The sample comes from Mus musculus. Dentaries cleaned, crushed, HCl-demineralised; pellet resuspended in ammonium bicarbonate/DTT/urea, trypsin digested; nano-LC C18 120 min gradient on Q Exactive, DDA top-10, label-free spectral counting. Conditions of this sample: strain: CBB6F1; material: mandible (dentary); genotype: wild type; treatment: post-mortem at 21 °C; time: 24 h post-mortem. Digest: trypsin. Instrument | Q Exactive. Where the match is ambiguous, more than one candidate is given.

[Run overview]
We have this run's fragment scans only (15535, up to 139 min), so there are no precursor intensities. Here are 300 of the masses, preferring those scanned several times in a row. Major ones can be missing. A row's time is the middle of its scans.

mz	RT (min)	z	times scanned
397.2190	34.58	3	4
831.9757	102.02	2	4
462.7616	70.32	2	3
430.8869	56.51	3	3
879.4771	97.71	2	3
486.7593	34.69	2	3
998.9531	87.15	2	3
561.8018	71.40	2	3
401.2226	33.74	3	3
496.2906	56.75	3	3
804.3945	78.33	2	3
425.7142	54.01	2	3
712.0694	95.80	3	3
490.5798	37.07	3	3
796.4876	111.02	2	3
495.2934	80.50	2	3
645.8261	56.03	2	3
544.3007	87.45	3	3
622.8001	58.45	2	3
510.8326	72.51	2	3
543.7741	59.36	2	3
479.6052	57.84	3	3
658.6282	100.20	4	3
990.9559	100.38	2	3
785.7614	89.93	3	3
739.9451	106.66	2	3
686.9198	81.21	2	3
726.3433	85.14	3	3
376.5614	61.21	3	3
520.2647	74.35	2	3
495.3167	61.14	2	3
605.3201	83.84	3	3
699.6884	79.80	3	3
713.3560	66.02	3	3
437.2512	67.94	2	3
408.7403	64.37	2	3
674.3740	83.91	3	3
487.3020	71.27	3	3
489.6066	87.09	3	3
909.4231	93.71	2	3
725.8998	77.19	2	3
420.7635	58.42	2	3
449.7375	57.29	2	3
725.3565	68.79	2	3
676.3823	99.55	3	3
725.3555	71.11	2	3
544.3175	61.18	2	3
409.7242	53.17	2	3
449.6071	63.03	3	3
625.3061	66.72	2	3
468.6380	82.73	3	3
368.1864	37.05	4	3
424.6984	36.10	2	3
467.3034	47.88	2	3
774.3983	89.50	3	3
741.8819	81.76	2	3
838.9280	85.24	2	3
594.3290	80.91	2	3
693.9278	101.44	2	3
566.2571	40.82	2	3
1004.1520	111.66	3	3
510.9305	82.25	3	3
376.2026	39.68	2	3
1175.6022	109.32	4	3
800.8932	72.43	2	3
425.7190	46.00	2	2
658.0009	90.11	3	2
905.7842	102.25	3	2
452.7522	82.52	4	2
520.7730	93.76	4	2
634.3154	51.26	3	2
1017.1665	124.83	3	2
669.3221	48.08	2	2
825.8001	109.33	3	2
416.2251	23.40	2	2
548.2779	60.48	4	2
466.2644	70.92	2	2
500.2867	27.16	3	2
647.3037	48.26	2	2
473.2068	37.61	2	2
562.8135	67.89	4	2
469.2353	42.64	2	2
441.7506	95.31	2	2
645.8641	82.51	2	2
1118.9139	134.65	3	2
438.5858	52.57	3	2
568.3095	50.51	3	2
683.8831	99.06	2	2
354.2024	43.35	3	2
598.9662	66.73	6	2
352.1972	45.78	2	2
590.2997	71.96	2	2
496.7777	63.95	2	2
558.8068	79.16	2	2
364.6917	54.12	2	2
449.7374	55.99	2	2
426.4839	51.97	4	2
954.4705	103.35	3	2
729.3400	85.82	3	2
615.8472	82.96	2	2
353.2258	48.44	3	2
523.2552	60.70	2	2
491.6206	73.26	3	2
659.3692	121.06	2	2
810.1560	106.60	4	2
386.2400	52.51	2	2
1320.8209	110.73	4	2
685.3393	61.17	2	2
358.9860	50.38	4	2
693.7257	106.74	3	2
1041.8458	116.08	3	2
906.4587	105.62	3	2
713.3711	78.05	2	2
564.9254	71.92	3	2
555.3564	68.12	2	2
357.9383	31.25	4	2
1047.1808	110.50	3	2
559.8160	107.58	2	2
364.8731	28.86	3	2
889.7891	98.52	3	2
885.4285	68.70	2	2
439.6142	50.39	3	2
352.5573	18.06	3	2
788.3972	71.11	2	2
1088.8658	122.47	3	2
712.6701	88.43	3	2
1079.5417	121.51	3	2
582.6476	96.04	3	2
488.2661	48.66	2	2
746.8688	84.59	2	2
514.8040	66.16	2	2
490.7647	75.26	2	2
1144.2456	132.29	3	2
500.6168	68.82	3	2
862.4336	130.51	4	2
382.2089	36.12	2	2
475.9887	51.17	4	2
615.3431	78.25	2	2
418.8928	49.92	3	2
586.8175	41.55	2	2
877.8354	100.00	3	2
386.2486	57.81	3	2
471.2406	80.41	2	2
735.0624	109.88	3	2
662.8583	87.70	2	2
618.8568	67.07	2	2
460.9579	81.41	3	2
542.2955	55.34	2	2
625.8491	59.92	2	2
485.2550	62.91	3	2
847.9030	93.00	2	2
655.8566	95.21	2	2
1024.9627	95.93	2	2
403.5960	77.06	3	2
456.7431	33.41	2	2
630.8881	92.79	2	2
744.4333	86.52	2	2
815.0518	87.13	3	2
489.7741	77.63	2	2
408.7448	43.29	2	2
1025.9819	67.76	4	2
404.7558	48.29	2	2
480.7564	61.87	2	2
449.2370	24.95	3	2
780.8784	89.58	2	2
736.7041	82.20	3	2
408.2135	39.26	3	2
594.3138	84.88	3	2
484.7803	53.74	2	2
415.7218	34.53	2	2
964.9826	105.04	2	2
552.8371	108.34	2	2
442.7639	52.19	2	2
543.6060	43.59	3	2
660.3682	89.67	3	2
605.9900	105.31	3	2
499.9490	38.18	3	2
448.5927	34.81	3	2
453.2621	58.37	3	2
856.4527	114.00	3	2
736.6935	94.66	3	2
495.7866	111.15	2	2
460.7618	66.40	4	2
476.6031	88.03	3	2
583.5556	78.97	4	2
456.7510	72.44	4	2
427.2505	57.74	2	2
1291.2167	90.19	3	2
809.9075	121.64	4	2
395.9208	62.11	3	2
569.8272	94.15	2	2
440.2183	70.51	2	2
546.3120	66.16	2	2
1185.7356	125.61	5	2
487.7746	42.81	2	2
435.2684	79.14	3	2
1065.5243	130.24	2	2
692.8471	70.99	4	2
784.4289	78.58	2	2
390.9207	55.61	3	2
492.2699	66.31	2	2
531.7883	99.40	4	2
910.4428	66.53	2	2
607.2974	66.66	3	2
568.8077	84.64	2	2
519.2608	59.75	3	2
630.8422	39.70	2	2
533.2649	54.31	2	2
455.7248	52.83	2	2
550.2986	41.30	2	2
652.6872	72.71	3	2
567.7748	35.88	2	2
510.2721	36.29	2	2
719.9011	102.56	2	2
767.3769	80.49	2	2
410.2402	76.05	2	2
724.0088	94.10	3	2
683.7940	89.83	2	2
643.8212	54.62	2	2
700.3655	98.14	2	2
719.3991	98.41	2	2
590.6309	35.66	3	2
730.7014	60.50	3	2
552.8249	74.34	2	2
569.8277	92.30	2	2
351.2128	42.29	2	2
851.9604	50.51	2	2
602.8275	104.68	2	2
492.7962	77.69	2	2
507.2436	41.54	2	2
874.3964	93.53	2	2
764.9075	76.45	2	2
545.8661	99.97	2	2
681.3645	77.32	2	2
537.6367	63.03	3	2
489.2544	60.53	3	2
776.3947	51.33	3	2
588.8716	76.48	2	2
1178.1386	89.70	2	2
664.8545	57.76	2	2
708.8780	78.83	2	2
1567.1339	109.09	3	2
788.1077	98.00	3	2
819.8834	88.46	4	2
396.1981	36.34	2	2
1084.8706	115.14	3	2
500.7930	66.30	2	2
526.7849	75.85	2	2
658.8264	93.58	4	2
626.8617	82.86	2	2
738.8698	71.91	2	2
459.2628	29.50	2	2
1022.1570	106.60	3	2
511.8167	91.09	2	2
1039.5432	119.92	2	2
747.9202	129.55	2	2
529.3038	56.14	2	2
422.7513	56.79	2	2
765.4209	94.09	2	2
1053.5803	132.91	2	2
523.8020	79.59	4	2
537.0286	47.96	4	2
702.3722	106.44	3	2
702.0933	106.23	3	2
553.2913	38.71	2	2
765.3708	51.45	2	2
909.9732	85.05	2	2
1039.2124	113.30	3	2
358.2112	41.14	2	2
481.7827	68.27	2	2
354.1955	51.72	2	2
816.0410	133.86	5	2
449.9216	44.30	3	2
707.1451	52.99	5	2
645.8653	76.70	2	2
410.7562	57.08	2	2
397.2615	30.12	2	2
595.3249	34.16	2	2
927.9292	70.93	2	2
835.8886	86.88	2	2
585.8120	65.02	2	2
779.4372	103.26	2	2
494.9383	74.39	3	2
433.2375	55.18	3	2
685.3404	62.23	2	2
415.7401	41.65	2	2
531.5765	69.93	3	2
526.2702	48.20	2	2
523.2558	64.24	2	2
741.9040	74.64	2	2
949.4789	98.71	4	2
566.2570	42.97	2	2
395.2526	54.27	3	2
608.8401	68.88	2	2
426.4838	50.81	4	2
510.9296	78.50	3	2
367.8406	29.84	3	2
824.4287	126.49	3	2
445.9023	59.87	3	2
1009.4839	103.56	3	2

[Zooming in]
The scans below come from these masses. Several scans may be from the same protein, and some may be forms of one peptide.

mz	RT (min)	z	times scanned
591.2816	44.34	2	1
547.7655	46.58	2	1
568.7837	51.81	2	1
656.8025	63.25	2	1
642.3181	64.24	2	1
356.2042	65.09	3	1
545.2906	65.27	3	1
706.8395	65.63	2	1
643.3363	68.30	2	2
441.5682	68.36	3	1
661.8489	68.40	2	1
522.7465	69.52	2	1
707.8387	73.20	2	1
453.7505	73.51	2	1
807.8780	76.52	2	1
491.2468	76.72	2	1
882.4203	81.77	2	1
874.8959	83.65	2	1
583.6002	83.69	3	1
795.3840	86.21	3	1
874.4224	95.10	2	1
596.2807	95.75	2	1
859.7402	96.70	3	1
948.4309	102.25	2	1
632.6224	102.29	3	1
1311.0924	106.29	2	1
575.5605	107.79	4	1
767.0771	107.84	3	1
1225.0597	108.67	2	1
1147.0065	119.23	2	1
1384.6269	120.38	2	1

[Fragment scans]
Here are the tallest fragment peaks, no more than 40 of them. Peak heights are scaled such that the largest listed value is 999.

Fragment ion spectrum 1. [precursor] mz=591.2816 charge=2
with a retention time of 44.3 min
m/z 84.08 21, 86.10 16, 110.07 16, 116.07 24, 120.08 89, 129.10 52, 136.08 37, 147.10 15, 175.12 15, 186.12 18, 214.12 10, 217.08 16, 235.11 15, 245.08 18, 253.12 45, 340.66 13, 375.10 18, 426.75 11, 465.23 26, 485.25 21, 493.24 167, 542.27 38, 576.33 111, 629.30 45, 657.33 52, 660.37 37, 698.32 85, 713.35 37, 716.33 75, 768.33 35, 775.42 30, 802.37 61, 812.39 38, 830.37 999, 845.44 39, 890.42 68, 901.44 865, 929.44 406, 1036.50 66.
Peak annotations:
m/z 120.08: Imm-F
m/z 186.12: NV-CO internal
m/z 214.12: NV internal
m/z 235.11: y2-H2O+
m/z 253.12: y2+
m/z 465.23: b10++
m/z 485.25: b5+
m/z 542.27: b6+
m/z 629.30: b7+
m/z 698.32: b8-H2O+
m/z 716.33: b8+
m/z 830.37: b9+
m/z 901.44: a10+
m/z 929.44: b10+
Proposed peptides:
- RAGAEGSSNVFS, 0.99
Protein: Myosin regulatory light chain 11 (Myl11, P97457)

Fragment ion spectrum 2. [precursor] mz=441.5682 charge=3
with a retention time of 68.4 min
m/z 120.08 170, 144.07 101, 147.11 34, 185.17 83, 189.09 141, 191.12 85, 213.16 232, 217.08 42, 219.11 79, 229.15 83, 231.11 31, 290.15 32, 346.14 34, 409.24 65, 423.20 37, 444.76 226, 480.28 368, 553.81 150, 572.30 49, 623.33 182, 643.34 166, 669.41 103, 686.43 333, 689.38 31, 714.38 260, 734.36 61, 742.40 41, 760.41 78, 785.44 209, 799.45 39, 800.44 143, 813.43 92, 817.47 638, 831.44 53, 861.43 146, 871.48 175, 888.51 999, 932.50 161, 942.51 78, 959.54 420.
Peak annotations:
m/z 120.08: Imm-F
m/z 147.11: y1+
m/z 189.09: a2+
m/z 191.12: FA-CO internal
m/z 217.08: b2+
m/z 219.11: FA internal
m/z 229.15: y2-NH3+
m/z 290.15: FAA internal
m/z 346.14: b3-H2O+
m/z 409.24: y7++
m/z 444.76: y8++
m/z 480.28: y9++
m/z 553.81: y10++
m/z 669.41: y6-NH3+
m/z 686.43: y6+
m/z 800.44: y7-NH3+
m/z 817.47: y7+
m/z 871.48: y8-NH3+
m/z 888.51: y8+
m/z 942.51: y9-NH3+
m/z 959.54: y9+
Proposed peptides:
- DTFAAMGRLNVK, 0.99
Protein: Myosin regulatory light chain 11 (Myl11, P97457)

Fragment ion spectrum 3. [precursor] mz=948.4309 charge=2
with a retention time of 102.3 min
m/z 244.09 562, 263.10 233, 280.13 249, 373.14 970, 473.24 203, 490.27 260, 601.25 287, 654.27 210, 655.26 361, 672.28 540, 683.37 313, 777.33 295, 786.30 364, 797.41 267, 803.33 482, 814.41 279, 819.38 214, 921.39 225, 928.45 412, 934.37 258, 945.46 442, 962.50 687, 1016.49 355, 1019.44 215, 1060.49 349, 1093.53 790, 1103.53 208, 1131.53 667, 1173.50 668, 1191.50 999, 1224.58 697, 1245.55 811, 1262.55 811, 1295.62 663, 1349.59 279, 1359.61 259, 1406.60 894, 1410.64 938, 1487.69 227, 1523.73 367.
Peak annotations:
m/z 244.09: b2+
m/z 263.10: y2-NH3+
m/z 280.13: y2+
m/z 373.14: b3+
m/z 473.24: y4-NH3+
m/z 490.27: y4+
m/z 601.25: b5+
m/z 654.27: b6-H2O+
m/z 655.26: b6-NH3+
m/z 672.28: b6+
m/z 786.30: b7-NH3+
m/z 803.33: b7+
m/z 934.37: b8+
m/z 945.46: y9-NH3+
m/z 962.50: y9+
m/z 1093.53: y10+
m/z 1173.50: b10-H2O+
m/z 1191.50: b10+
m/z 1224.58: y11+
m/z 1262.55: b11+
m/z 1295.62: y12+
m/z 1349.59: b12+
m/z 1406.60: b13+
m/z 1410.64: y13+
m/z 1523.73: y14+
Proposed peptides:
- NEELDAMMKEASGPINF, 0.99
Protein: Myosin regulatory light chain 11 (Myl11, P97457)

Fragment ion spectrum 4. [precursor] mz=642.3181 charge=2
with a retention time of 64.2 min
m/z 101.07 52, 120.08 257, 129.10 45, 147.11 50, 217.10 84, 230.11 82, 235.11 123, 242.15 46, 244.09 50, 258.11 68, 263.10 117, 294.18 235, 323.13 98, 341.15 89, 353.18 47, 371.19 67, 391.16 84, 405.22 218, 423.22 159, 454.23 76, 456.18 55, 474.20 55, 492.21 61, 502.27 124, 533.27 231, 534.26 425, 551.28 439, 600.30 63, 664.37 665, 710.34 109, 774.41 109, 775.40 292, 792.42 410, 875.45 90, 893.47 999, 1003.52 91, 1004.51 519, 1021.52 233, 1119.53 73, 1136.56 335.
Peak annotations:
m/z 101.07: Imm-Q
m/z 120.08: Imm-F
m/z 129.10: y1-H2O+
m/z 147.11: y1+
m/z 230.11: QT internal
m/z 235.11: a2+
m/z 242.15: QI internal
m/z 244.09: DQ internal
m/z 258.11: QE internal
m/z 263.10: b2+
m/z 294.18: y2+
m/z 353.18: IQE-H2O internal
m/z 371.19: IQE internal
m/z 391.16: b3+
m/z 405.22: y3-H2O+
m/z 423.22: y3+
m/z 474.20: b4-H2O+
m/z 492.21: b4+
m/z 502.27: y8-H2O++
m/z 533.27: y4-H2O+
m/z 534.26: y4-NH3+
m/z 551.28: y4+
m/z 664.37: y5+
m/z 774.41: y6-H2O+
m/z 775.40: y6-NH3+
m/z 792.42: y6+
m/z 893.47: y7+
m/z 1003.52: y8-H2O+
m/z 1004.51: y8-NH3+
m/z 1136.56: y9+
Proposed peptides:
- FDQTQIQEFK, 0.99
Protein: Myosin regulatory light chain 11 (Myl11, P97457)

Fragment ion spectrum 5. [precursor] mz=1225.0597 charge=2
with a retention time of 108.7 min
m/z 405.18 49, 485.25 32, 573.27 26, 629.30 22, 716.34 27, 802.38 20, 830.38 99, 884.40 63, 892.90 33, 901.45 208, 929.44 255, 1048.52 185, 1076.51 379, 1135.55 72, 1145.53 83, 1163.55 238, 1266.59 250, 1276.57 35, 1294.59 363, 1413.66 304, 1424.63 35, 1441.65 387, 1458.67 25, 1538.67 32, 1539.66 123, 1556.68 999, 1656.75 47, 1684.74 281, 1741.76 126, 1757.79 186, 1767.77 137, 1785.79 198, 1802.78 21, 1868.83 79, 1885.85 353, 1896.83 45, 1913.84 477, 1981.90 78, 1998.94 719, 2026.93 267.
Against scan 1, the neutral mass is about 1267.56 Da heavier. Recurring here: that scan's b5+, b7+, b8+, b9+ and b10+.
Peak annotations:
m/z 405.18: y3-H2O+
m/z 485.25: b5+
m/z 573.27: b12-H2O++
m/z 629.30: b7+
m/z 716.34: b8+
m/z 802.38: a9+
m/z 830.38: b9+
m/z 884.40: b17-H2O++
m/z 901.45: a10+
m/z 929.44: b10+
m/z 1048.52: a11+
m/z 1076.51: b11+
m/z 1135.55: a12+
m/z 1145.53: b12-H2O+
m/z 1163.55: b12+
m/z 1266.59: a13+
m/z 1276.57: b13-H2O+
m/z 1294.59: b13+
m/z 1413.66: a14+
m/z 1424.63: b14-NH3+
m/z 1441.65: b14+
m/z 1538.67: b15-H2O+
m/z 1539.66: b15-NH3+
m/z 1556.68: b15+
m/z 1656.75: a16+
m/z 1684.74: b16+
m/z 1757.79: a17+
m/z 1767.77: b17-H2O+
m/z 1785.79: b17+
m/z 1885.85: a18+
m/z 1896.83: b18-NH3+
m/z 1913.84: b18+
m/z 1998.94: a19+
m/z 2026.93: b19+
Proposed peptides:
- RAGAEGSSNVFSMFDQTQIQEF, 0.99
Protein: Myosin regulatory light chain 11 (Myl11, P97457)

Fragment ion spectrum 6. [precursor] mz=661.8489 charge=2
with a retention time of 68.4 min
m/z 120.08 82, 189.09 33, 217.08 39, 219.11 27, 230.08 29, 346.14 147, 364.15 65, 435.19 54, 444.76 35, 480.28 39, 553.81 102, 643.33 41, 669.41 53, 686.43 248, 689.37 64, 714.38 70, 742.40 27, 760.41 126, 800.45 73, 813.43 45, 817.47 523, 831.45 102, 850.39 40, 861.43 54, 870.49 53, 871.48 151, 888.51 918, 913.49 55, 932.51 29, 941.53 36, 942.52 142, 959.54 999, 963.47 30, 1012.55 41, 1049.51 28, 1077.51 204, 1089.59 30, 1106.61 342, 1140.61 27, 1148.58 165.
Same neutral mass as scan 2, in a different charge state and at about the same time. Recurring here: scan 2's b2+, y6+, y7+, y8+, y8++, y9+, y9++ and y10++.
Peak annotations:
m/z 120.08: Imm-F
m/z 189.09: a2+
m/z 217.08: b2+
m/z 219.11: FA internal
m/z 346.14: b3-H2O+
m/z 364.15: b3+
m/z 435.19: b4+
m/z 444.76: y8++
m/z 480.28: y9++
m/z 553.81: y10++
m/z 669.41: y6-NH3+
m/z 686.43: y6+
m/z 800.45: y7-NH3+
m/z 817.47: y7+
m/z 850.39: b8+
m/z 871.48: y8-NH3+
m/z 888.51: y8+
m/z 942.52: y9-NH3+
m/z 959.54: y9+
m/z 963.47: b9+
m/z 1077.51: b10+
m/z 1089.59: y10-NH3+
m/z 1106.61: y10+
Proposed peptides:
- DTFAAMGRLNVK, 0.99
Protein: Myosin regulatory light chain 11 (Myl11, P97457)

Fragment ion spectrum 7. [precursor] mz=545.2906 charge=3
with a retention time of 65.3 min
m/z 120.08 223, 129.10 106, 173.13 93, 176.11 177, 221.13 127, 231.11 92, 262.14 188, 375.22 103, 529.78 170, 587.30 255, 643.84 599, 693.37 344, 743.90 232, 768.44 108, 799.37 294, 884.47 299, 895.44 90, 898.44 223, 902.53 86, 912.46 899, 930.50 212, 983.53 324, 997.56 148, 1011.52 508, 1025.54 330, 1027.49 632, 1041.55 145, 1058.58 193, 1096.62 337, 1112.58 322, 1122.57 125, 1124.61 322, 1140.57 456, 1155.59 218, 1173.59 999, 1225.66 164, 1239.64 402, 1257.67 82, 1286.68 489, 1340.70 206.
Peak annotations:
m/z 120.08: Imm-F
m/z 129.10: y1-H2O+
m/z 221.13: a2+
m/z 231.11: b2-H2O+
m/z 262.14: y2+
m/z 375.22: y3+
m/z 529.78: y9++
m/z 587.30: y10++
m/z 643.84: y11++
m/z 693.37: y12++
m/z 743.90: y13++
m/z 930.50: y8+
m/z 1155.59: y10-H2O+
m/z 1173.59: y10+
m/z 1286.68: y11+
Proposed peptides:
- FTVIDQNRDGIIDK, 0.99
Protein: Myosin regulatory light chain 11 (Myl11, P97457)

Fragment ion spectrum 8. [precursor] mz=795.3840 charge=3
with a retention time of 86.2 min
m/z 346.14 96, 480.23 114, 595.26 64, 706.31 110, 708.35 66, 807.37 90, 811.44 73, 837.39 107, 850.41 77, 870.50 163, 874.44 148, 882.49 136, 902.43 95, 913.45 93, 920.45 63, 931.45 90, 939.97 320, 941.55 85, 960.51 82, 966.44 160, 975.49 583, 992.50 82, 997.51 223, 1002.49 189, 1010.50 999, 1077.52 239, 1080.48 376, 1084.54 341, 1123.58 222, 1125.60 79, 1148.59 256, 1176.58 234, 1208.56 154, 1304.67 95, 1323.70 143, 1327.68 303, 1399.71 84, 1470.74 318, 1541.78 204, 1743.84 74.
Compared with scan 6, the neutral mass is about 1061.45 Da heavier. The peaks in common include scan 6's b10+. Moved by the same mass, divided by the ion's charge: that scan's y8++ to 975.49 (y17++ here), y10++ to 1084.54 (y19++ here).
Peak annotations:
m/z 346.14: b3-H2O+
m/z 480.23: y4+
m/z 595.26: y5+
m/z 708.35: y6+
m/z 837.39: y7+
m/z 874.44: y15++
m/z 931.45: y16-NH3++
m/z 939.97: y16++
m/z 966.44: y8+
m/z 975.49: y17++
m/z 1002.49: y18-NH3++
m/z 1077.52: b10+
m/z 1080.48: y9+
m/z 1084.54: y19++
m/z 1148.59: a11+
m/z 1176.58: b11+
m/z 1208.56: y10+
m/z 1304.67: b12+
Proposed peptides:
- DTFAAMGRLNVKNEELDAMMK, 0.99
Protein: Myosin regulatory light chain 11 (Myl11, P97457)

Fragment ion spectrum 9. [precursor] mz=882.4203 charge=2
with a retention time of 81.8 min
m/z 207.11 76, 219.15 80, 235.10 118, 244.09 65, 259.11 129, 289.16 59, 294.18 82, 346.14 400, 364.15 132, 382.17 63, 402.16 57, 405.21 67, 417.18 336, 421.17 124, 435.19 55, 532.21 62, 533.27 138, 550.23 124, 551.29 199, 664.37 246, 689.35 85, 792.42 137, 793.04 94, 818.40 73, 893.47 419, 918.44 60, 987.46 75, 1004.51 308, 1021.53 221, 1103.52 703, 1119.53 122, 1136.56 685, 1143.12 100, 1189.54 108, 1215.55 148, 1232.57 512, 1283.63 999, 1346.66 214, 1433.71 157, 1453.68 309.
Relative to scan 4, this peptide measures about 480.20 Da heavier. Shared peaks include scan 4's y2+, y4+, y5+, y6+, y7+ and y9+.
Peak annotations:
m/z 219.15: a2+
m/z 244.09: DQ internal
m/z 294.18: y2+
m/z 405.21: y3-H2O+
m/z 533.27: y4-H2O+
m/z 551.29: y4+
m/z 664.37: y5+
m/z 792.42: y6+
m/z 893.47: y7+
m/z 1004.51: y8-NH3+
m/z 1021.53: y8+
m/z 1119.53: y9-NH3+
m/z 1136.56: y9+
m/z 1283.63: y10+
Proposed peptides:
- VFSM[+15.9949]FDQTQIQEFK, 0.99
Protein: Myosin regulatory light chain 11 (Myl11, P97457)

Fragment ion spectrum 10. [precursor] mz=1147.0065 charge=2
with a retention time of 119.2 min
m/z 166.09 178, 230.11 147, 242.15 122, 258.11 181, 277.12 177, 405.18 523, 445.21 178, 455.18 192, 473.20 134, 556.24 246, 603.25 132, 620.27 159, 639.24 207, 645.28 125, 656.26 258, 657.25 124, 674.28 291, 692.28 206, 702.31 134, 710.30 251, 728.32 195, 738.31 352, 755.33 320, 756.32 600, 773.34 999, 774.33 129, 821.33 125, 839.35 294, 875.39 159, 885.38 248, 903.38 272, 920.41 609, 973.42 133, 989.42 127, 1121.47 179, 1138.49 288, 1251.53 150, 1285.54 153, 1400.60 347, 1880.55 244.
Relative to scan 5, this peptide measures about 156.11 Da lighter. Shifted by that mass: that scan's b7+ to 473.20 (b6+ here), b9+ to 674.28 (b8+ here), b10+ to 773.34 (b9+ here), b11+ to 920.41 (b10+ here), b13+ to 1138.49 (b12+ here).
Peak annotations:
m/z 166.09: y1+
m/z 230.11: QT internal
m/z 242.15: QI internal
m/z 258.11: QE internal
m/z 277.12: y2-H2O+
m/z 405.18: y3-H2O+
m/z 445.21: a6+
m/z 455.18: b6-H2O+
m/z 473.20: b6+
m/z 656.26: b8-H2O+
m/z 657.25: b8-NH3+
m/z 674.28: b8+
m/z 755.33: b9-H2O+
m/z 756.32: b9-NH3+
m/z 773.34: b9+
m/z 903.38: b10-NH3+
m/z 920.41: b10+
m/z 989.42: b11-H2O+
m/z 1121.47: b12-NH3+
m/z 1138.49: b12+
m/z 1285.54: b13+
m/z 1400.60: b14+
Proposed peptides:
- AGAEGSSNVFSMFDQTQIQEF, 0.90
Protein: Myosin regulatory light chain 11 (Myl11, P97457)

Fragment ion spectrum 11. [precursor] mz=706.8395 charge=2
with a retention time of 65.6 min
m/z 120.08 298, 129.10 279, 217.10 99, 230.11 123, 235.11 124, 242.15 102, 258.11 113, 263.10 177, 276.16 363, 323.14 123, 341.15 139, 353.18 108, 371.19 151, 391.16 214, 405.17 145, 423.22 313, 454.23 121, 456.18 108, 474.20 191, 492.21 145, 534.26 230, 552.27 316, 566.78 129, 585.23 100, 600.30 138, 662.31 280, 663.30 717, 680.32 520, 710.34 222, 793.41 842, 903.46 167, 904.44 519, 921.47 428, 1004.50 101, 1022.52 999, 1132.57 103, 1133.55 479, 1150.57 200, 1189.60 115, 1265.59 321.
Against scan 4, this peptide measures about 129.04 Da heavier. The peaks in common include that scan's b2+, b3+ and b4+. Moved by the same mass: scan 4's y1+ to 276.16 (y2+ here), y2+ to 423.22 (y3+ here), y3+ to 552.27 (y4+ here), y4+ to 680.32 (y5+ here), y5+ to 793.41 (y6+ here).
Peak annotations:
m/z 120.08: Imm-F
m/z 230.11: QT internal
m/z 235.11: a2+
m/z 242.15: QI internal
m/z 258.11: QE internal
m/z 263.10: b2+
m/z 276.16: y2+
m/z 353.18: IQE-H2O internal
m/z 371.19: IQE internal
m/z 391.16: b3+
m/z 405.17: QEF internal
m/z 423.22: y3+
m/z 474.20: b4-H2O+
m/z 492.21: b4+
m/z 534.26: y4-H2O+
m/z 552.27: y4+
m/z 566.78: y9-H2O++
m/z 662.31: y5-H2O+
m/z 663.30: y5-NH3+
m/z 680.32: y5+
m/z 793.41: y6+
m/z 903.46: y7-H2O+
m/z 904.44: y7-NH3+
m/z 921.47: y7+
m/z 1004.50: y8-H2O+
m/z 1022.52: y8+
m/z 1132.57: y9-H2O+
m/z 1133.55: y9-NH3+
m/z 1150.57: y9+
m/z 1265.59: y10+
Proposed peptides:
- FDQTQIQEFKE, 0.99
Protein: Myosin regulatory light chain 11 (Myl11, P97457)

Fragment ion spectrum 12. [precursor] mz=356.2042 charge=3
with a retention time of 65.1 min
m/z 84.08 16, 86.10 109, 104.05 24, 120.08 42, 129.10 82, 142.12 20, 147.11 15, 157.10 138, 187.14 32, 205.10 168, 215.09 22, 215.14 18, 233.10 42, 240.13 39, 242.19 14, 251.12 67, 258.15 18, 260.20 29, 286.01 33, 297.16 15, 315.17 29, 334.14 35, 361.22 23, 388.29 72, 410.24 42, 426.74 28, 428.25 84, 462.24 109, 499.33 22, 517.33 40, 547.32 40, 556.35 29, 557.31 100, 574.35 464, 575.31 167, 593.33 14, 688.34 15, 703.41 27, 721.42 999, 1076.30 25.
Peak annotations:
m/z 84.08: Imm-K-NH3
m/z 86.10: Imm-L/I
m/z 104.05: Imm-M
m/z 120.08: Imm-F
m/z 129.10: y1-H2O+
m/z 147.11: y1+
m/z 187.14: a2+
m/z 205.10: TM-CO internal
m/z 215.09: TM-H2O internal
m/z 215.14: b2+
m/z 233.10: TM internal
m/z 240.13: EK-H2O internal
m/z 242.19: y2-H2O+
m/z 258.15: EK internal
m/z 260.20: y2+
m/z 297.16: GEK-H2O internal
m/z 315.17: GEK internal
m/z 334.14: FGE internal
m/z 361.22: y6++
m/z 388.29: y3+
m/z 426.74: y7++
m/z 428.25: GEKL internal
m/z 462.24: FGEK internal
m/z 499.33: y4-H2O+
m/z 517.33: y4+
m/z 556.35: y5-H2O+
m/z 574.35: y5+
m/z 703.41: y6-H2O+
m/z 721.42: y6+
Proposed peptides:
- LTMFGEKLK, 0.99
Protein: Myosin regulatory light chain 11 (Myl11, P97457) (or a close relative)

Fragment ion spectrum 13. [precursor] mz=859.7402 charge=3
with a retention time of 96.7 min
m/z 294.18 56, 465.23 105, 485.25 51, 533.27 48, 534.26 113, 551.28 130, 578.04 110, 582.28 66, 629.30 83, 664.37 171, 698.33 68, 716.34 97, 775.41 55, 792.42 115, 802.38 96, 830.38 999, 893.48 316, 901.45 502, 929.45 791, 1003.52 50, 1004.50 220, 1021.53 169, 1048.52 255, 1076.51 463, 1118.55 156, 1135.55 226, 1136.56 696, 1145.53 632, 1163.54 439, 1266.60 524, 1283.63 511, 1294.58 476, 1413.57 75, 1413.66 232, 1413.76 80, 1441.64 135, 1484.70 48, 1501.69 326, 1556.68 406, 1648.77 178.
Relative to scan 5, this peptide measures about 128.09 Da heavier. Recurring here: that scan's b8+, b9+, b10+, b11+, b12+, b13+, b14+ and b15+.
Peak annotations:
m/z 294.18: y2+
m/z 465.23: b10++
m/z 485.25: b5+
m/z 533.27: y4-H2O+
m/z 534.26: y4-NH3+
m/z 551.28: y4+
m/z 582.28: b12++
m/z 629.30: b7+
m/z 664.37: y5+
m/z 698.33: b8-H2O+
m/z 716.34: b8+
m/z 775.41: y6-NH3+
m/z 792.42: y6+
m/z 802.38: a9+
m/z 830.38: b9+
m/z 893.48: y7+
m/z 901.45: a10+
m/z 929.45: b10+
m/z 1003.52: y8-H2O+
m/z 1004.50: y8-NH3+
m/z 1021.53: y8+
m/z 1048.52: a11+
m/z 1076.51: b11+
m/z 1118.55: y9-H2O+
m/z 1135.55: a12+
m/z 1136.56: y9+
m/z 1145.53: b12-H2O+
m/z 1163.54: b12+
m/z 1266.60: y10-NH3+
m/z 1283.63: y10+
m/z 1294.58: b13+
m/z 1413.66: a14+
m/z 1441.64: b14+
m/z 1501.69: y12+
m/z 1556.68: b15+
m/z 1648.77: y13+
Proposed peptides:
- RAGAEGSSNVFSMFDQTQIQEFK, 0.99
Protein: Myosin regulatory light chain 11 (Myl11, P97457)

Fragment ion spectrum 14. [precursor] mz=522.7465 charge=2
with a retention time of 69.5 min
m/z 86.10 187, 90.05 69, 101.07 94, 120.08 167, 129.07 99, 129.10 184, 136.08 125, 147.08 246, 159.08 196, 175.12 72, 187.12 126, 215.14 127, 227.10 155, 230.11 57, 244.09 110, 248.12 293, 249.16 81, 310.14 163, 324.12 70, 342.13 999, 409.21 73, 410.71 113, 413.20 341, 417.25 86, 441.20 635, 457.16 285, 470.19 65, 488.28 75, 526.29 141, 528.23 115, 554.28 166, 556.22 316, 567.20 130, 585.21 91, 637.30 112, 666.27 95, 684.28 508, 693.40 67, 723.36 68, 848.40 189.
Peak annotations:
m/z 86.10: Imm-L/I
m/z 90.05: y1+
m/z 101.07: a2+
m/z 129.07: b2+
m/z 147.08: y2+
m/z 230.11: y3-H2O+
m/z 244.09: b3+
m/z 248.12: y3+
m/z 324.12: DPE-H2O internal
m/z 342.13: DPE internal
m/z 441.20: PEDV internal
m/z 457.16: DPED internal
m/z 470.19: b5+
m/z 554.28: PEDVI internal
m/z 567.20: b6-H2O+
m/z 585.21: b6+
m/z 666.27: b7-H2O+
m/z 684.28: b7+
Proposed peptides:
- GADPEDVITGA, 0.99
Protein: Myosin regulatory light chain 11 (Myl11, P97457)

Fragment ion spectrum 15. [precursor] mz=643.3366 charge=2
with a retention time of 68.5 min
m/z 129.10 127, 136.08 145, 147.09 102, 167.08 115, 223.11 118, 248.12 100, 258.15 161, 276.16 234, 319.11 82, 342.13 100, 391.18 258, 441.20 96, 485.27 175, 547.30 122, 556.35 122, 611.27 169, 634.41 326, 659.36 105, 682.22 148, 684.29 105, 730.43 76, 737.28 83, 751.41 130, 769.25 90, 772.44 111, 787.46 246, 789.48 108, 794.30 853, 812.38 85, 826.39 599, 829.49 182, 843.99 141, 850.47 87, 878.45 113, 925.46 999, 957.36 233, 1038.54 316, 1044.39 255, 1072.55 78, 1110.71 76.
Relative to scan 14, the neutral mass is about 241.18 Da heavier. Shared peaks include scan 14's y3+. Moved by the same mass: that scan's b3+ to 485.27 (b5+ here), b6+ to 826.39 (b8+ here), b7+ to 925.46 (b9+ here).
Peak annotations:
m/z 248.12: y3+
m/z 342.13: DPE internal
m/z 441.20: PEDV internal
m/z 485.27: b5+
m/z 826.39: b8+
m/z 925.46: b9+
m/z 1038.54: b10+
Proposed peptides:
- LKGADPEDVITGA, 0.75
Protein: Myosin regulatory light chain 11 (Myl11, P97457), if the peptide is right

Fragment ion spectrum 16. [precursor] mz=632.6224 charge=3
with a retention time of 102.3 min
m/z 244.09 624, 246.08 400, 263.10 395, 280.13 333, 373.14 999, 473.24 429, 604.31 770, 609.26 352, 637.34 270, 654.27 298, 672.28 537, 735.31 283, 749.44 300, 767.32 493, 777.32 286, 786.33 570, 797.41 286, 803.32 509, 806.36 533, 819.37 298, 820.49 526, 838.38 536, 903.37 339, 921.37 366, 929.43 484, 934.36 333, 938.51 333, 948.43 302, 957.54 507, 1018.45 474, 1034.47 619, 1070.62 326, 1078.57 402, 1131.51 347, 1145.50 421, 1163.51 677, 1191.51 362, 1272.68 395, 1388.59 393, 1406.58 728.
The same neutral mass as scan 3, in a different charge state and at about the same time. Recurring here: scan 3's b2+, b3+, b6+, b7+, b8+, b10+ and y2+.
Peak annotations:
m/z 244.09: b2+
m/z 263.10: y2-NH3+
m/z 280.13: y2+
m/z 373.14: b3+
m/z 473.24: y4-NH3+
m/z 654.27: b6-H2O+
m/z 672.28: b6+
m/z 803.32: b7+
m/z 934.36: b8+
m/z 948.43: prec++
m/z 1163.51: a10+
m/z 1191.51: b10+
m/z 1388.59: b13-H2O+
Proposed peptides:
- NEELDAMMKEASGPINF, 0.99
Protein: Myosin regulatory light chain 11 (Myl11, P97457)

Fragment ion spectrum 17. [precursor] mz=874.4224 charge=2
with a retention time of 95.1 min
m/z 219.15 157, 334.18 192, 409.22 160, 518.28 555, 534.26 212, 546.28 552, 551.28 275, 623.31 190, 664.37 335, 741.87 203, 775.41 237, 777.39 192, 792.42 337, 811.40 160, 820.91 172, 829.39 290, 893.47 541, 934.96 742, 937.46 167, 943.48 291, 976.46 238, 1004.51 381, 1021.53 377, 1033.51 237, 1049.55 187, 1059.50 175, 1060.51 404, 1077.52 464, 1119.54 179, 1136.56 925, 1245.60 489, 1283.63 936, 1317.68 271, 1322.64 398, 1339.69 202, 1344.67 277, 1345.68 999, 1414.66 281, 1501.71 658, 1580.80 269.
Against scan 9, the neutral mass is about 16.00 Da lighter. Shared peaks include scan 9's y4+, y5+, y6+, y7+, y8+, y9+ and y10+.
Peak annotations:
m/z 219.15: a2+
m/z 334.18: b3+
m/z 534.26: y4-NH3+
m/z 551.28: y4+
m/z 664.37: y5+
m/z 792.42: y6+
m/z 893.47: y7+
m/z 1004.51: y8-NH3+
m/z 1021.53: y8+
m/z 1119.54: y9-NH3+
m/z 1136.56: y9+
m/z 1283.63: y10+
m/z 1414.66: y11+
m/z 1501.71: y12+
Proposed peptides:
- VFSMFDQTQIQEFK, 0.99
Protein: Myosin regulatory light chain 11 (Myl11, P97457)

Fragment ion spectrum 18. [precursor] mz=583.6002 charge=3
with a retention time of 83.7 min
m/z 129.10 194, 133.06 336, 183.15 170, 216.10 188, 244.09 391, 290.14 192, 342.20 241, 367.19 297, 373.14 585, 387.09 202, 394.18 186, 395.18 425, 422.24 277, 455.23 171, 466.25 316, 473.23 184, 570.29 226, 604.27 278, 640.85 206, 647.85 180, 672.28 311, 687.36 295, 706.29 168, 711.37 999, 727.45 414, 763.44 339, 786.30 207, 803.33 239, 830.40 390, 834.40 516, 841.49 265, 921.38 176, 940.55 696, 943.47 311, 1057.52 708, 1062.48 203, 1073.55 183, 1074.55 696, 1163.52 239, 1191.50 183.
Relative to scan 16, this peptide measures about 147.07 Da lighter. The peaks in common include scan 16's b2+, b3+, b6+, b7+ and b10+. Shifted by that mass: that scan's y2+ to 133.06 (y1+ here).
Peak annotations:
m/z 133.06: y1+
m/z 216.10: a2+
m/z 244.09: b2+
m/z 373.14: b3+
m/z 672.28: b6+
m/z 786.30: b7-NH3+
m/z 803.33: b7+
m/z 1062.48: b9+
m/z 1191.50: b10+
Proposed peptides:
- NEELDAMMKEASGPIN, 0.90
Protein: Myosin regulatory light chain 11 (Myl11, P97457)

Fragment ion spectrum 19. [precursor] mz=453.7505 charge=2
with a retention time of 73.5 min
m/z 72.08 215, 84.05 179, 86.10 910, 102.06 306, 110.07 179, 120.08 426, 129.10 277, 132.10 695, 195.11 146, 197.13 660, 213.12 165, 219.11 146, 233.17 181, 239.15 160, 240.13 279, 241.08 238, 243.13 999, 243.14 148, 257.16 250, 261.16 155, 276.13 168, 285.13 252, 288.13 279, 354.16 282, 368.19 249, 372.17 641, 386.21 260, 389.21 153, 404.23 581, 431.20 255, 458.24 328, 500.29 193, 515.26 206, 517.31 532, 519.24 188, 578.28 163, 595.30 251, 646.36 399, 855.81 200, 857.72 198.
Peak annotations:
m/z 84.05: Imm-E-H2O
m/z 86.10: Imm-L/I
m/z 102.06: Imm-E
m/z 120.08: Imm-F
m/z 132.10: y1+
m/z 233.17: FL-CO internal
m/z 239.15: b2-H2O+
m/z 240.13: b2-NH3+
m/z 243.13: y2-H2O+
m/z 257.16: b2+
m/z 261.16: FL internal
m/z 276.13: QF internal
m/z 404.23: b3+
m/z 500.29: b4-NH3+
m/z 517.31: b4+
m/z 519.24: FLEE internal
m/z 646.36: b5+
Proposed peptides:
- KQFLEEL, 0.98
Protein: Myosin regulatory light chain 11 (Myl11, P97457) (or a close relative)

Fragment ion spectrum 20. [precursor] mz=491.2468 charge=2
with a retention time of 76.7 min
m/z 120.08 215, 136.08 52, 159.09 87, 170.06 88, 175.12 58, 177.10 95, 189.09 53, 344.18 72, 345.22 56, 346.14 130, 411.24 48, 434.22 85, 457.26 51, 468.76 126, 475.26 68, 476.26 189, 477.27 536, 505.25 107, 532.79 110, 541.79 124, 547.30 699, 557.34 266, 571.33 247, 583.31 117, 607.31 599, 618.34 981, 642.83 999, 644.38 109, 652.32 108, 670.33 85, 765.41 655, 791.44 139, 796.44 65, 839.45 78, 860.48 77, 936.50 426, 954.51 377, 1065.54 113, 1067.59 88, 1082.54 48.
Relative to scan 2, this peptide measures about 341.20 Da lighter. Moved by the same mass: scan 2's y6+ to 345.22 (y3+ here), y7+ to 476.26 (y4+ here), y8+ to 547.30 (y5+ here), y9+ to 618.34 (y6+ here).
Peak annotations:
m/z 120.08: Imm-F
m/z 189.09: a2+
m/z 345.22: y3+
m/z 346.14: b3-H2O+
m/z 476.26: y4+
m/z 547.30: y5+
m/z 618.34: y6+
m/z 765.41: y7+
Proposed peptides:
- DTFAAMGRL, 0.99
Protein: Myosin regulatory light chain 11 (Myl11, P97457)

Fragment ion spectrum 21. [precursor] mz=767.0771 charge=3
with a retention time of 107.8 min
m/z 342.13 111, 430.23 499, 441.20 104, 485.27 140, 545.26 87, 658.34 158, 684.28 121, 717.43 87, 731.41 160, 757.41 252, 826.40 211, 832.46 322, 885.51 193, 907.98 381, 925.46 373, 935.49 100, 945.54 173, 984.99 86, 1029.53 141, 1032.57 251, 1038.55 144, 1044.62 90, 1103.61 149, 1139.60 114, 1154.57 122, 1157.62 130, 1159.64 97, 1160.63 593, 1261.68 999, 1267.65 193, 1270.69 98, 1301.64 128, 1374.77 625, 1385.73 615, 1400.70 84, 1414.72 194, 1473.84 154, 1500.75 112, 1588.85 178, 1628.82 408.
Peak annotations:
m/z 342.13: DPE internal
m/z 430.23: y4+
m/z 441.20: PEDV internal
m/z 485.27: b5+
m/z 545.26: y5+
m/z 658.34: y6+
m/z 757.41: y7+
m/z 826.40: b8+
m/z 885.51: y8+
m/z 907.98: y17++
m/z 925.46: b9+
m/z 1029.53: y20++
m/z 1032.57: y9+
m/z 1038.55: b10+
m/z 1103.61: y10+
m/z 1139.60: b11+
m/z 1160.63: y11+
m/z 1261.68: y12+
m/z 1267.65: b13+
m/z 1374.77: y13+
m/z 1414.72: b14+
m/z 1473.84: y14+
m/z 1588.85: y15+
Proposed peptides:
- LKGADPEDVITGAFKVLDPEGK, 0.99
Protein: Myosin regulatory light chain 11 (Myl11, P97457)

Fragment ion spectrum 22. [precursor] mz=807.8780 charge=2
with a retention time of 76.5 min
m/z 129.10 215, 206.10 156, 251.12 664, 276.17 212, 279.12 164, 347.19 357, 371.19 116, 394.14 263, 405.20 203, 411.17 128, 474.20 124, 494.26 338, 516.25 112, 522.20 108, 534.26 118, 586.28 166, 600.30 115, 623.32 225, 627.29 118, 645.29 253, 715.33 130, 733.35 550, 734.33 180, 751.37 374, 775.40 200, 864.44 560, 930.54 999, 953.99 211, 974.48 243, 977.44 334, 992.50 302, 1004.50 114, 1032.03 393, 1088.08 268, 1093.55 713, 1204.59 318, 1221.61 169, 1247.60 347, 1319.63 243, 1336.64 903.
Peak annotations:
m/z 251.12: a2+
m/z 276.17: FK internal
m/z 279.12: b2+
m/z 347.19: y3+
m/z 371.19: IQE internal
m/z 394.14: b3+
m/z 494.26: y4+
m/z 522.20: b4+
m/z 534.26: EFKE internal
m/z 733.35: y6-H2O+
m/z 734.33: y6-NH3+
m/z 751.37: y6+
m/z 864.44: y7+
m/z 992.50: y8+
m/z 1093.55: y9+
m/z 1204.59: y10-NH3+
m/z 1221.61: y10+
m/z 1336.64: y11+
Proposed peptides:
- MFDQTQIQEFKEA, 0.99
Protein: Myosin regulatory light chain 11 (Myl11, P97457)

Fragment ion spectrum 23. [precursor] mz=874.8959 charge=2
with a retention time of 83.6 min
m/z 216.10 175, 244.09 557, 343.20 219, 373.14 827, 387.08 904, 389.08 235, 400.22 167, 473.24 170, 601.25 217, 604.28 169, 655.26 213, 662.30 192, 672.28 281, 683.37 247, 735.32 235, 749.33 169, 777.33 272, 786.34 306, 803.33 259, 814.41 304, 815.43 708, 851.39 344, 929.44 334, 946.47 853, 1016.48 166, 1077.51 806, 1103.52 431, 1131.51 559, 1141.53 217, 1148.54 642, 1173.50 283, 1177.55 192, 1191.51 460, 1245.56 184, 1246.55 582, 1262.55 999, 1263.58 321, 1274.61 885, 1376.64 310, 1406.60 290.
The same neutral mass as scan 18, in a different charge state and at about the same time. Shared peaks include that scan's b2+, b3+, b6+, b7+ and b10+.
Peak annotations:
m/z 216.10: a2+
m/z 244.09: b2+
m/z 343.20: y3+
m/z 373.14: b3+
m/z 400.22: y4+
m/z 601.25: b5+
m/z 655.26: b6-NH3+
m/z 672.28: b6+
m/z 803.33: b7+
m/z 815.43: y8+
m/z 929.44: y9-NH3+
m/z 946.47: y9+
m/z 1077.51: y10+
m/z 1131.51: y11-NH3+
m/z 1148.54: y11+
m/z 1173.50: b10-H2O+
m/z 1191.51: b10+
m/z 1245.56: y12-H2O+
m/z 1246.55: y12-NH3+
m/z 1262.55: b11+
m/z 1263.58: y12+
m/z 1406.60: b13+
Proposed peptides:
- NEELDAMMKEASGPIN, 0.99
Protein: Myosin regulatory light chain 11 (Myl11, P97457)

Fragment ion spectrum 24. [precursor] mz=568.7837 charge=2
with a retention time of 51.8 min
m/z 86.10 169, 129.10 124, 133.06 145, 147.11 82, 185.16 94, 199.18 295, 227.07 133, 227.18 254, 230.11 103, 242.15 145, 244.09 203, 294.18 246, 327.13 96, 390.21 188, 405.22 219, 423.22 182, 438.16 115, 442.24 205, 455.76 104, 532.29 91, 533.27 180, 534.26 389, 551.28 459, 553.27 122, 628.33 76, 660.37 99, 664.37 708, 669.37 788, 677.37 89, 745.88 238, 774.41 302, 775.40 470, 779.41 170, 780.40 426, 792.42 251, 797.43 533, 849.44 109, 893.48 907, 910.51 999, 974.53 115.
Relative to scan 4, the neutral mass is about 147.07 Da lighter. Shared peaks include scan 4's y1+, y2+, y3+, y4+, y5+ and y7+. Shifted by that mass: scan 4's b3+ to 244.09 (b2+ here).
Peak annotations:
m/z 86.10: Imm-L/I
m/z 129.10: y1-H2O+
m/z 147.11: y1+
m/z 227.07: b2-NH3+
m/z 230.11: QT internal
m/z 242.15: QI internal
m/z 244.09: b2+
m/z 294.18: y2+
m/z 327.13: b3-H2O+
m/z 405.22: y3-H2O+
m/z 423.22: y3+
m/z 533.27: y4-H2O+
m/z 534.26: y4-NH3+
m/z 551.28: y4+
m/z 664.37: y5+
m/z 774.41: y6-H2O+
m/z 775.40: y6-NH3+
m/z 893.48: y7+
Proposed peptides:
- DQTQIQEFK, 0.99
Protein: Myosin regulatory light chain 11 (Myl11, P97457)

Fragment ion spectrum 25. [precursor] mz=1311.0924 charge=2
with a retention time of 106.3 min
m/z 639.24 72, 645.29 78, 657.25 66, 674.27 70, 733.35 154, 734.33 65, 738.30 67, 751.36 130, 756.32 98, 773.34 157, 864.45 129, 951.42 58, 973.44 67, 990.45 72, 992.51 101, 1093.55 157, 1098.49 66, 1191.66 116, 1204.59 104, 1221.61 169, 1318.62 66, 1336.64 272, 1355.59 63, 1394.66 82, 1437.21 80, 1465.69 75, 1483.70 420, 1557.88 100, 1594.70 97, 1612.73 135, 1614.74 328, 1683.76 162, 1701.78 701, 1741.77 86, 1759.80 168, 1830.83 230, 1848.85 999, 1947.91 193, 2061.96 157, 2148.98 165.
Relative to scan 22, this peptide measures about 1006.43 Da heavier. Shared peaks include that scan's y6+, y7+, y8+, y9+, y10+ and y11+.
Peak annotations:
m/z 657.25: b8-NH3+
m/z 674.27: b8+
m/z 733.35: y6-H2O+
m/z 734.33: y6-NH3+
m/z 751.36: y6+
m/z 756.32: b9-NH3+
m/z 773.34: b9+
m/z 864.45: y7+
m/z 992.51: y8+
m/z 1093.55: y9+
m/z 1204.59: y10-NH3+
m/z 1221.61: y10+
m/z 1336.64: y11+
m/z 1465.69: y12-H2O+
m/z 1483.70: y12+
m/z 1614.74: y13+
m/z 1683.76: y14-H2O+
m/z 1701.78: y14+
m/z 1830.83: y15-H2O+
m/z 1848.85: y15+
m/z 1947.91: y16+
m/z 2061.96: y17+
m/z 2148.98: y18+
Proposed peptides:
- AGAEGSSNVFSMFDQTQIQEFKEA, 0.99
Protein: Myosin regulatory light chain 11 (Myl11, P97457)

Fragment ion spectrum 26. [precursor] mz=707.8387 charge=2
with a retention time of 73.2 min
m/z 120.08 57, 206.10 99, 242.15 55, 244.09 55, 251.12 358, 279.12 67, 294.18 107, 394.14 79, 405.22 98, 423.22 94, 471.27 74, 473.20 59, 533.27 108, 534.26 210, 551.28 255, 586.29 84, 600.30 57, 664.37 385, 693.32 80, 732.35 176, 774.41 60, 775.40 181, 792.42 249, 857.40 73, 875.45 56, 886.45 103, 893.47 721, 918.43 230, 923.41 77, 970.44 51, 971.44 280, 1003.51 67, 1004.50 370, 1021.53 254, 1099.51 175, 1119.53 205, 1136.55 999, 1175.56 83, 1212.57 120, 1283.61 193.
Compared with scan 4, this peptide measures about 131.04 Da heavier. Recurring here: scan 4's y2+, y3+, y4+, y5+, y6+, y7+ and y9+. Moved by the same mass: that scan's b2+ to 394.14 (b3+ here).
Peak annotations:
m/z 120.08: Imm-F
m/z 242.15: QI internal
m/z 244.09: DQ internal
m/z 251.12: a2+
m/z 279.12: b2+
m/z 294.18: y2+
m/z 394.14: b3+
m/z 405.22: y3-H2O+
m/z 423.22: y3+
m/z 473.20: DQTQ internal
m/z 533.27: y4-H2O+
m/z 534.26: y4-NH3+
m/z 551.28: y4+
m/z 664.37: y5+
m/z 775.40: y6-NH3+
m/z 792.42: y6+
m/z 893.47: y7+
m/z 1003.51: y8-H2O+
m/z 1004.50: y8-NH3+
m/z 1021.53: y8+
m/z 1119.53: y9-NH3+
m/z 1136.55: y9+
Proposed peptides:
- MFDQTQIQEFK, 0.99
Protein: Myosin regulatory light chain 11 (Myl11, P97457)

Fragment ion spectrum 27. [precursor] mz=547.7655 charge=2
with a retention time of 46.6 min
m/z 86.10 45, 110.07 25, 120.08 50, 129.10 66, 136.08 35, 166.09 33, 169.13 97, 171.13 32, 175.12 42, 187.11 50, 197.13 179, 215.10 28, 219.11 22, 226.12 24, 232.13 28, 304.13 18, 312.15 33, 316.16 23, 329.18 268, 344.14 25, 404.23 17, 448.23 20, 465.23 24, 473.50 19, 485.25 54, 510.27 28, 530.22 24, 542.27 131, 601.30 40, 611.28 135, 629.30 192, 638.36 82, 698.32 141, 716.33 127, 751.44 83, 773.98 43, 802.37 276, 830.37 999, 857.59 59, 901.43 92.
Compared with scan 1, this peptide measures about 87.03 Da lighter. Recurring here: that scan's b5+, b6+, b7+, b8+, b9+ and b10++. Shifted by that mass: scan 1's y2+ to 166.09 (y1+ here).
Peak annotations:
m/z 120.08: Imm-F
m/z 166.09: y1+
m/z 465.23: b10++
m/z 485.25: b5+
m/z 542.27: b6+
m/z 601.30: a7+
m/z 611.28: b7-H2O+
m/z 629.30: b7+
m/z 698.32: b8-H2O+
m/z 716.33: b8+
m/z 802.37: a9+
m/z 830.37: b9+
Proposed peptides:
- RAGAEGSSNVF, 0.99
Protein: Myosin regulatory light chain 11 (Myl11, P97457)

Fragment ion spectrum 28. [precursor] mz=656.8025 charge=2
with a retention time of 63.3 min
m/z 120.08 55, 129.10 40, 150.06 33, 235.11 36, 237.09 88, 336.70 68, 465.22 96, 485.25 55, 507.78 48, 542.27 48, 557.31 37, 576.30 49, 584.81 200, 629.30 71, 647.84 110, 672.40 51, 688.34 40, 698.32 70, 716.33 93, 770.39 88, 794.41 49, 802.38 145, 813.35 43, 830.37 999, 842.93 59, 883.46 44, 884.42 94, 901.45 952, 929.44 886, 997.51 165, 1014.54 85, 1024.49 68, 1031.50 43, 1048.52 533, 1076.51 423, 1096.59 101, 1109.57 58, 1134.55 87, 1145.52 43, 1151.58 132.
Against scan 1, this peptide measures about 131.04 Da heavier. Shared peaks include scan 1's b5+, b6+, b7+, b8+, b9+, b10+ and b10++.
Peak annotations:
m/z 120.08: Imm-F
m/z 150.06: y1+
m/z 235.11: FS internal
m/z 237.09: y2+
m/z 465.22: b10++
m/z 485.25: b5+
m/z 542.27: b6+
m/z 629.30: b7+
m/z 698.32: b8-H2O+
m/z 716.33: b8+
m/z 802.38: a9+
m/z 813.35: b9-NH3+
m/z 830.37: b9+
m/z 901.45: a10+
m/z 929.44: b10+
m/z 1048.52: a11+
m/z 1076.51: b11+
m/z 1145.52: b12-H2O+
Proposed peptides:
- RAGAEGSSNVFSM, 0.99
Protein: Myosin regulatory light chain 11 (Myl11, P97457)

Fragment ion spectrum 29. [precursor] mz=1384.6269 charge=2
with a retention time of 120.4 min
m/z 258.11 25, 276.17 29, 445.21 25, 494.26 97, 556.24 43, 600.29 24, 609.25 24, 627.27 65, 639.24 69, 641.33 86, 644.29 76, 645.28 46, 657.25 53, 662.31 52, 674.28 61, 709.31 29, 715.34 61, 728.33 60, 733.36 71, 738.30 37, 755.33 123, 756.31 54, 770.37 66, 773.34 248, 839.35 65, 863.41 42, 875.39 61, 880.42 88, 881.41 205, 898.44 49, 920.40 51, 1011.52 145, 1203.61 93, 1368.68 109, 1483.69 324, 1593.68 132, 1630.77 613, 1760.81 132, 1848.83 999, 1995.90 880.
Against scan 25, this peptide measures about 147.07 Da heavier. Shared peaks include that scan's b8+ and b9+. Shifted by that mass: that scan's y6+ to 898.44 (y7+ here), y7+ to 1011.52 (y8+ here), y10+ to 1368.68 (y11+ here), y11+ to 1483.69 (y12+ here), y12+ to 1630.77 (y13+ here).
Peak annotations:
m/z 258.11: QE internal
m/z 276.17: FK internal
m/z 494.26: y4+
m/z 641.33: y5+
m/z 657.25: b8-NH3+
m/z 674.28: b8+
m/z 733.36: y12-H2O++
m/z 755.33: b9-H2O+
m/z 756.31: b9-NH3+
m/z 770.37: y6+
m/z 773.34: b9+
m/z 880.42: y7-H2O+
m/z 881.41: y14++
m/z 898.44: y7+
m/z 920.40: b10+
m/z 1011.52: y8+
m/z 1368.68: y11+
m/z 1483.69: y12+
m/z 1630.77: y13+
m/z 1848.83: y15+
m/z 1995.90: y16+
Proposed peptides:
- AGAEGSSNVFSMFDQTQIQEFKEAF, 0.99
Protein: Myosin regulatory light chain 11 (Myl11, P97457)

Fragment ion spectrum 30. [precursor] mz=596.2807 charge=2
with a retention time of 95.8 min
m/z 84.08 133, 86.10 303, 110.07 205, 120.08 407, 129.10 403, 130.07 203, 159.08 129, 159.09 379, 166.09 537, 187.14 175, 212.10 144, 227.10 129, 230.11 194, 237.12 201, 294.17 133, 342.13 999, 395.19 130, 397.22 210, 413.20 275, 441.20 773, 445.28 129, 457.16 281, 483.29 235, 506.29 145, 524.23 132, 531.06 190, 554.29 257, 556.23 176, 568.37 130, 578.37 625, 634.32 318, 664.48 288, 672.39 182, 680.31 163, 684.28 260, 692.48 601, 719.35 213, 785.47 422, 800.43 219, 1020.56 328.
Compared with scan 14, the neutral mass is about 147.07 Da heavier. The peaks in common include that scan's b7+. Moved by the same mass: scan 14's y1+ to 237.12 (y2+ here), y3+ to 395.19 (y4+ here).
Peak annotations:
m/z 86.10: Imm-L/I
m/z 120.08: Imm-F
m/z 166.09: y1+
m/z 237.12: y2+
m/z 395.19: y4+
m/z 684.28: b7+
Proposed peptides:
- GADPEDVITGAF, 0.80
Protein: Myosin regulatory light chain 11 (Myl11, P97457), if the peptide is right

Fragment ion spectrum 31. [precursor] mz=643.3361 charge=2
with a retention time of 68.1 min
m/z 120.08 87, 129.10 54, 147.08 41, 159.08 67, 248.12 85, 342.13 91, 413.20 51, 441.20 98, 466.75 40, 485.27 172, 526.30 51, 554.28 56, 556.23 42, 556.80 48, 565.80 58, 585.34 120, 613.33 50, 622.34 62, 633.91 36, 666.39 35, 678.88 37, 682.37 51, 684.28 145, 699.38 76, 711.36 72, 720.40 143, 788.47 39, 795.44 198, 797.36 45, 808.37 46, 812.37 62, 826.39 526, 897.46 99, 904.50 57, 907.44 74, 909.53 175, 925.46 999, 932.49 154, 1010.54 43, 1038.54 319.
Relative to scan 14, the neutral mass is about 241.18 Da heavier. The peaks in common include that scan's y2+ and y3+. Shifted by that mass: scan 14's b3+ to 485.27 (b5+ here), b5+ to 711.36 (b7+ here), b6+ to 826.39 (b8+ here), b7+ to 925.46 (b9+ here).
Peak annotations:
m/z 147.08: y2+
m/z 159.08: TG internal
m/z 248.12: y3+
m/z 342.13: DPE internal
m/z 441.20: PEDV internal
m/z 485.27: b5+
m/z 554.28: PEDVI internal
m/z 711.36: b7+
m/z 826.39: b8+
m/z 907.44: b9-H2O+
m/z 925.46: b9+
m/z 1038.54: b10+
Proposed peptides:
- LKGADPEDVITGA, 0.99
Protein: Myosin regulatory light chain 11 (Myl11, P97457)

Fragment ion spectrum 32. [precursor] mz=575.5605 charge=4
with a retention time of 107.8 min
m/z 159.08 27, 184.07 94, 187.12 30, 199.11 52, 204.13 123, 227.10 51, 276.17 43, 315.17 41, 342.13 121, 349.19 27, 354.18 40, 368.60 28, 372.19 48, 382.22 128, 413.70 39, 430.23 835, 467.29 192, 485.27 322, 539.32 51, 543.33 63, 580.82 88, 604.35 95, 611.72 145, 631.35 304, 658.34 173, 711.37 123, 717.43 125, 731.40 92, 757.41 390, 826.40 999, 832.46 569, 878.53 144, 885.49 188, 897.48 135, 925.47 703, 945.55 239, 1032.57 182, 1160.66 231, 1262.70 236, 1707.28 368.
Same neutral mass as scan 21, in a different charge state and at about the same time. Recurring here: that scan's b5+, b8+, b9+, y4+, y6+, y7+, y8+ and y9+.
Peak annotations:
m/z 199.11: PE-CO internal
m/z 204.13: y2+
m/z 227.10: PE internal
m/z 276.17: FK internal
m/z 315.17: y3-H2O+
m/z 342.13: DPE internal
m/z 372.19: KGAD internal
m/z 413.70: b8++
m/z 430.23: y4+
m/z 485.27: b5+
m/z 580.82: y11++
m/z 631.35: y12++
m/z 658.34: y6+
m/z 711.37: b7+
m/z 757.41: y7+
m/z 826.40: b8+
m/z 885.49: y8+
m/z 925.47: b9+
m/z 1032.57: y9+
Proposed peptides:
- LKGADPEDVITGAFKVLDPEGK, 0.99
Protein: Myosin regulatory light chain 11 (Myl11, P97457)

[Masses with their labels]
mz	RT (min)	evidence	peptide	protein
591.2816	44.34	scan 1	RAGAEGSSNVFS	Myl11
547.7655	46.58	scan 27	RAGAEGSSNVF	Myl11
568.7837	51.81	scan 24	DQTQIQEFK	Myl11
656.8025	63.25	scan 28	RAGAEGSSNVFSM	Myl11
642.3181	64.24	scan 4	FDQTQIQEFK	Myl11
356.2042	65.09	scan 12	LTMFGEKLK	Myl11 (or a close relative)
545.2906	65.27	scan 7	FTVIDQNRDGIIDK	Myl11
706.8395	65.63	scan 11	FDQTQIQEFKE	Myl11
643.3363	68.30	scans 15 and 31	LKGADPEDVITGA	Myl11
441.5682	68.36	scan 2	DTFAAMGRLNVK	Myl11
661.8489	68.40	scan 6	DTFAAMGRLNVK	Myl11
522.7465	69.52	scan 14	GADPEDVITGA	Myl11
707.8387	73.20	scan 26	MFDQTQIQEFK	Myl11
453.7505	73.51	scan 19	KQFLEEL	Myl11 (or a close relative)
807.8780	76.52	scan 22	MFDQTQIQEFKEA	Myl11
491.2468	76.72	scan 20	DTFAAMGRL	Myl11
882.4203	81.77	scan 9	VFSM[+15.9949]FDQTQIQEFK	Myl11
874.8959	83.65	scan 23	NEELDAMMKEASGPIN	Myl11
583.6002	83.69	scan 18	NEELDAMMKEASGPIN	Myl11
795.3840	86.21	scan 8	DTFAAMGRLNVKNEELDAMMK	Myl11
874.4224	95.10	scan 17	VFSMFDQTQIQEFK	Myl11
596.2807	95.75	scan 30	GADPEDVITGAF (uncertain)	Myl11, if the peptide is right
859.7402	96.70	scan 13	RAGAEGSSNVFSMFDQTQIQEFK	Myl11
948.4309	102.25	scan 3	NEELDAMMKEASGPINF	Myl11
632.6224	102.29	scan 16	NEELDAMMKEASGPINF	Myl11
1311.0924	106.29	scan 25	AGAEGSSNVFSMFDQTQIQEFKEA	Myl11
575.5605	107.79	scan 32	LKGADPEDVITGAFKVLDPEGK	Myl11
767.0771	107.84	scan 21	LKGADPEDVITGAFKVLDPEGK	Myl11
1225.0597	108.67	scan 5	RAGAEGSSNVFSMFDQTQIQEF	Myl11
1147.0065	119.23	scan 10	AGAEGSSNVFSMFDQTQIQEF	Myl11
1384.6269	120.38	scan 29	AGAEGSSNVFSMFDQTQIQEFKEAF	Myl11

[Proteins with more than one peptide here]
- Scans 1, 2, 3, 4, 5, 6, 7, 8, 9, 10, 11, 12, 13, 14, 16, 17, 18, 19, 20, 21, 22, 23, 24, 25, 26, 27, 28, 29, 31 and 32: 25 peptides of Myosin regulatory light chain 11 (Myl11, P97457). These scans cover residues 9-47, 52-80, 84-112 and 117-123 of its 169 residues. 2 of the peptides could also come from a close relative. Scans 15 and 30 may belong here too.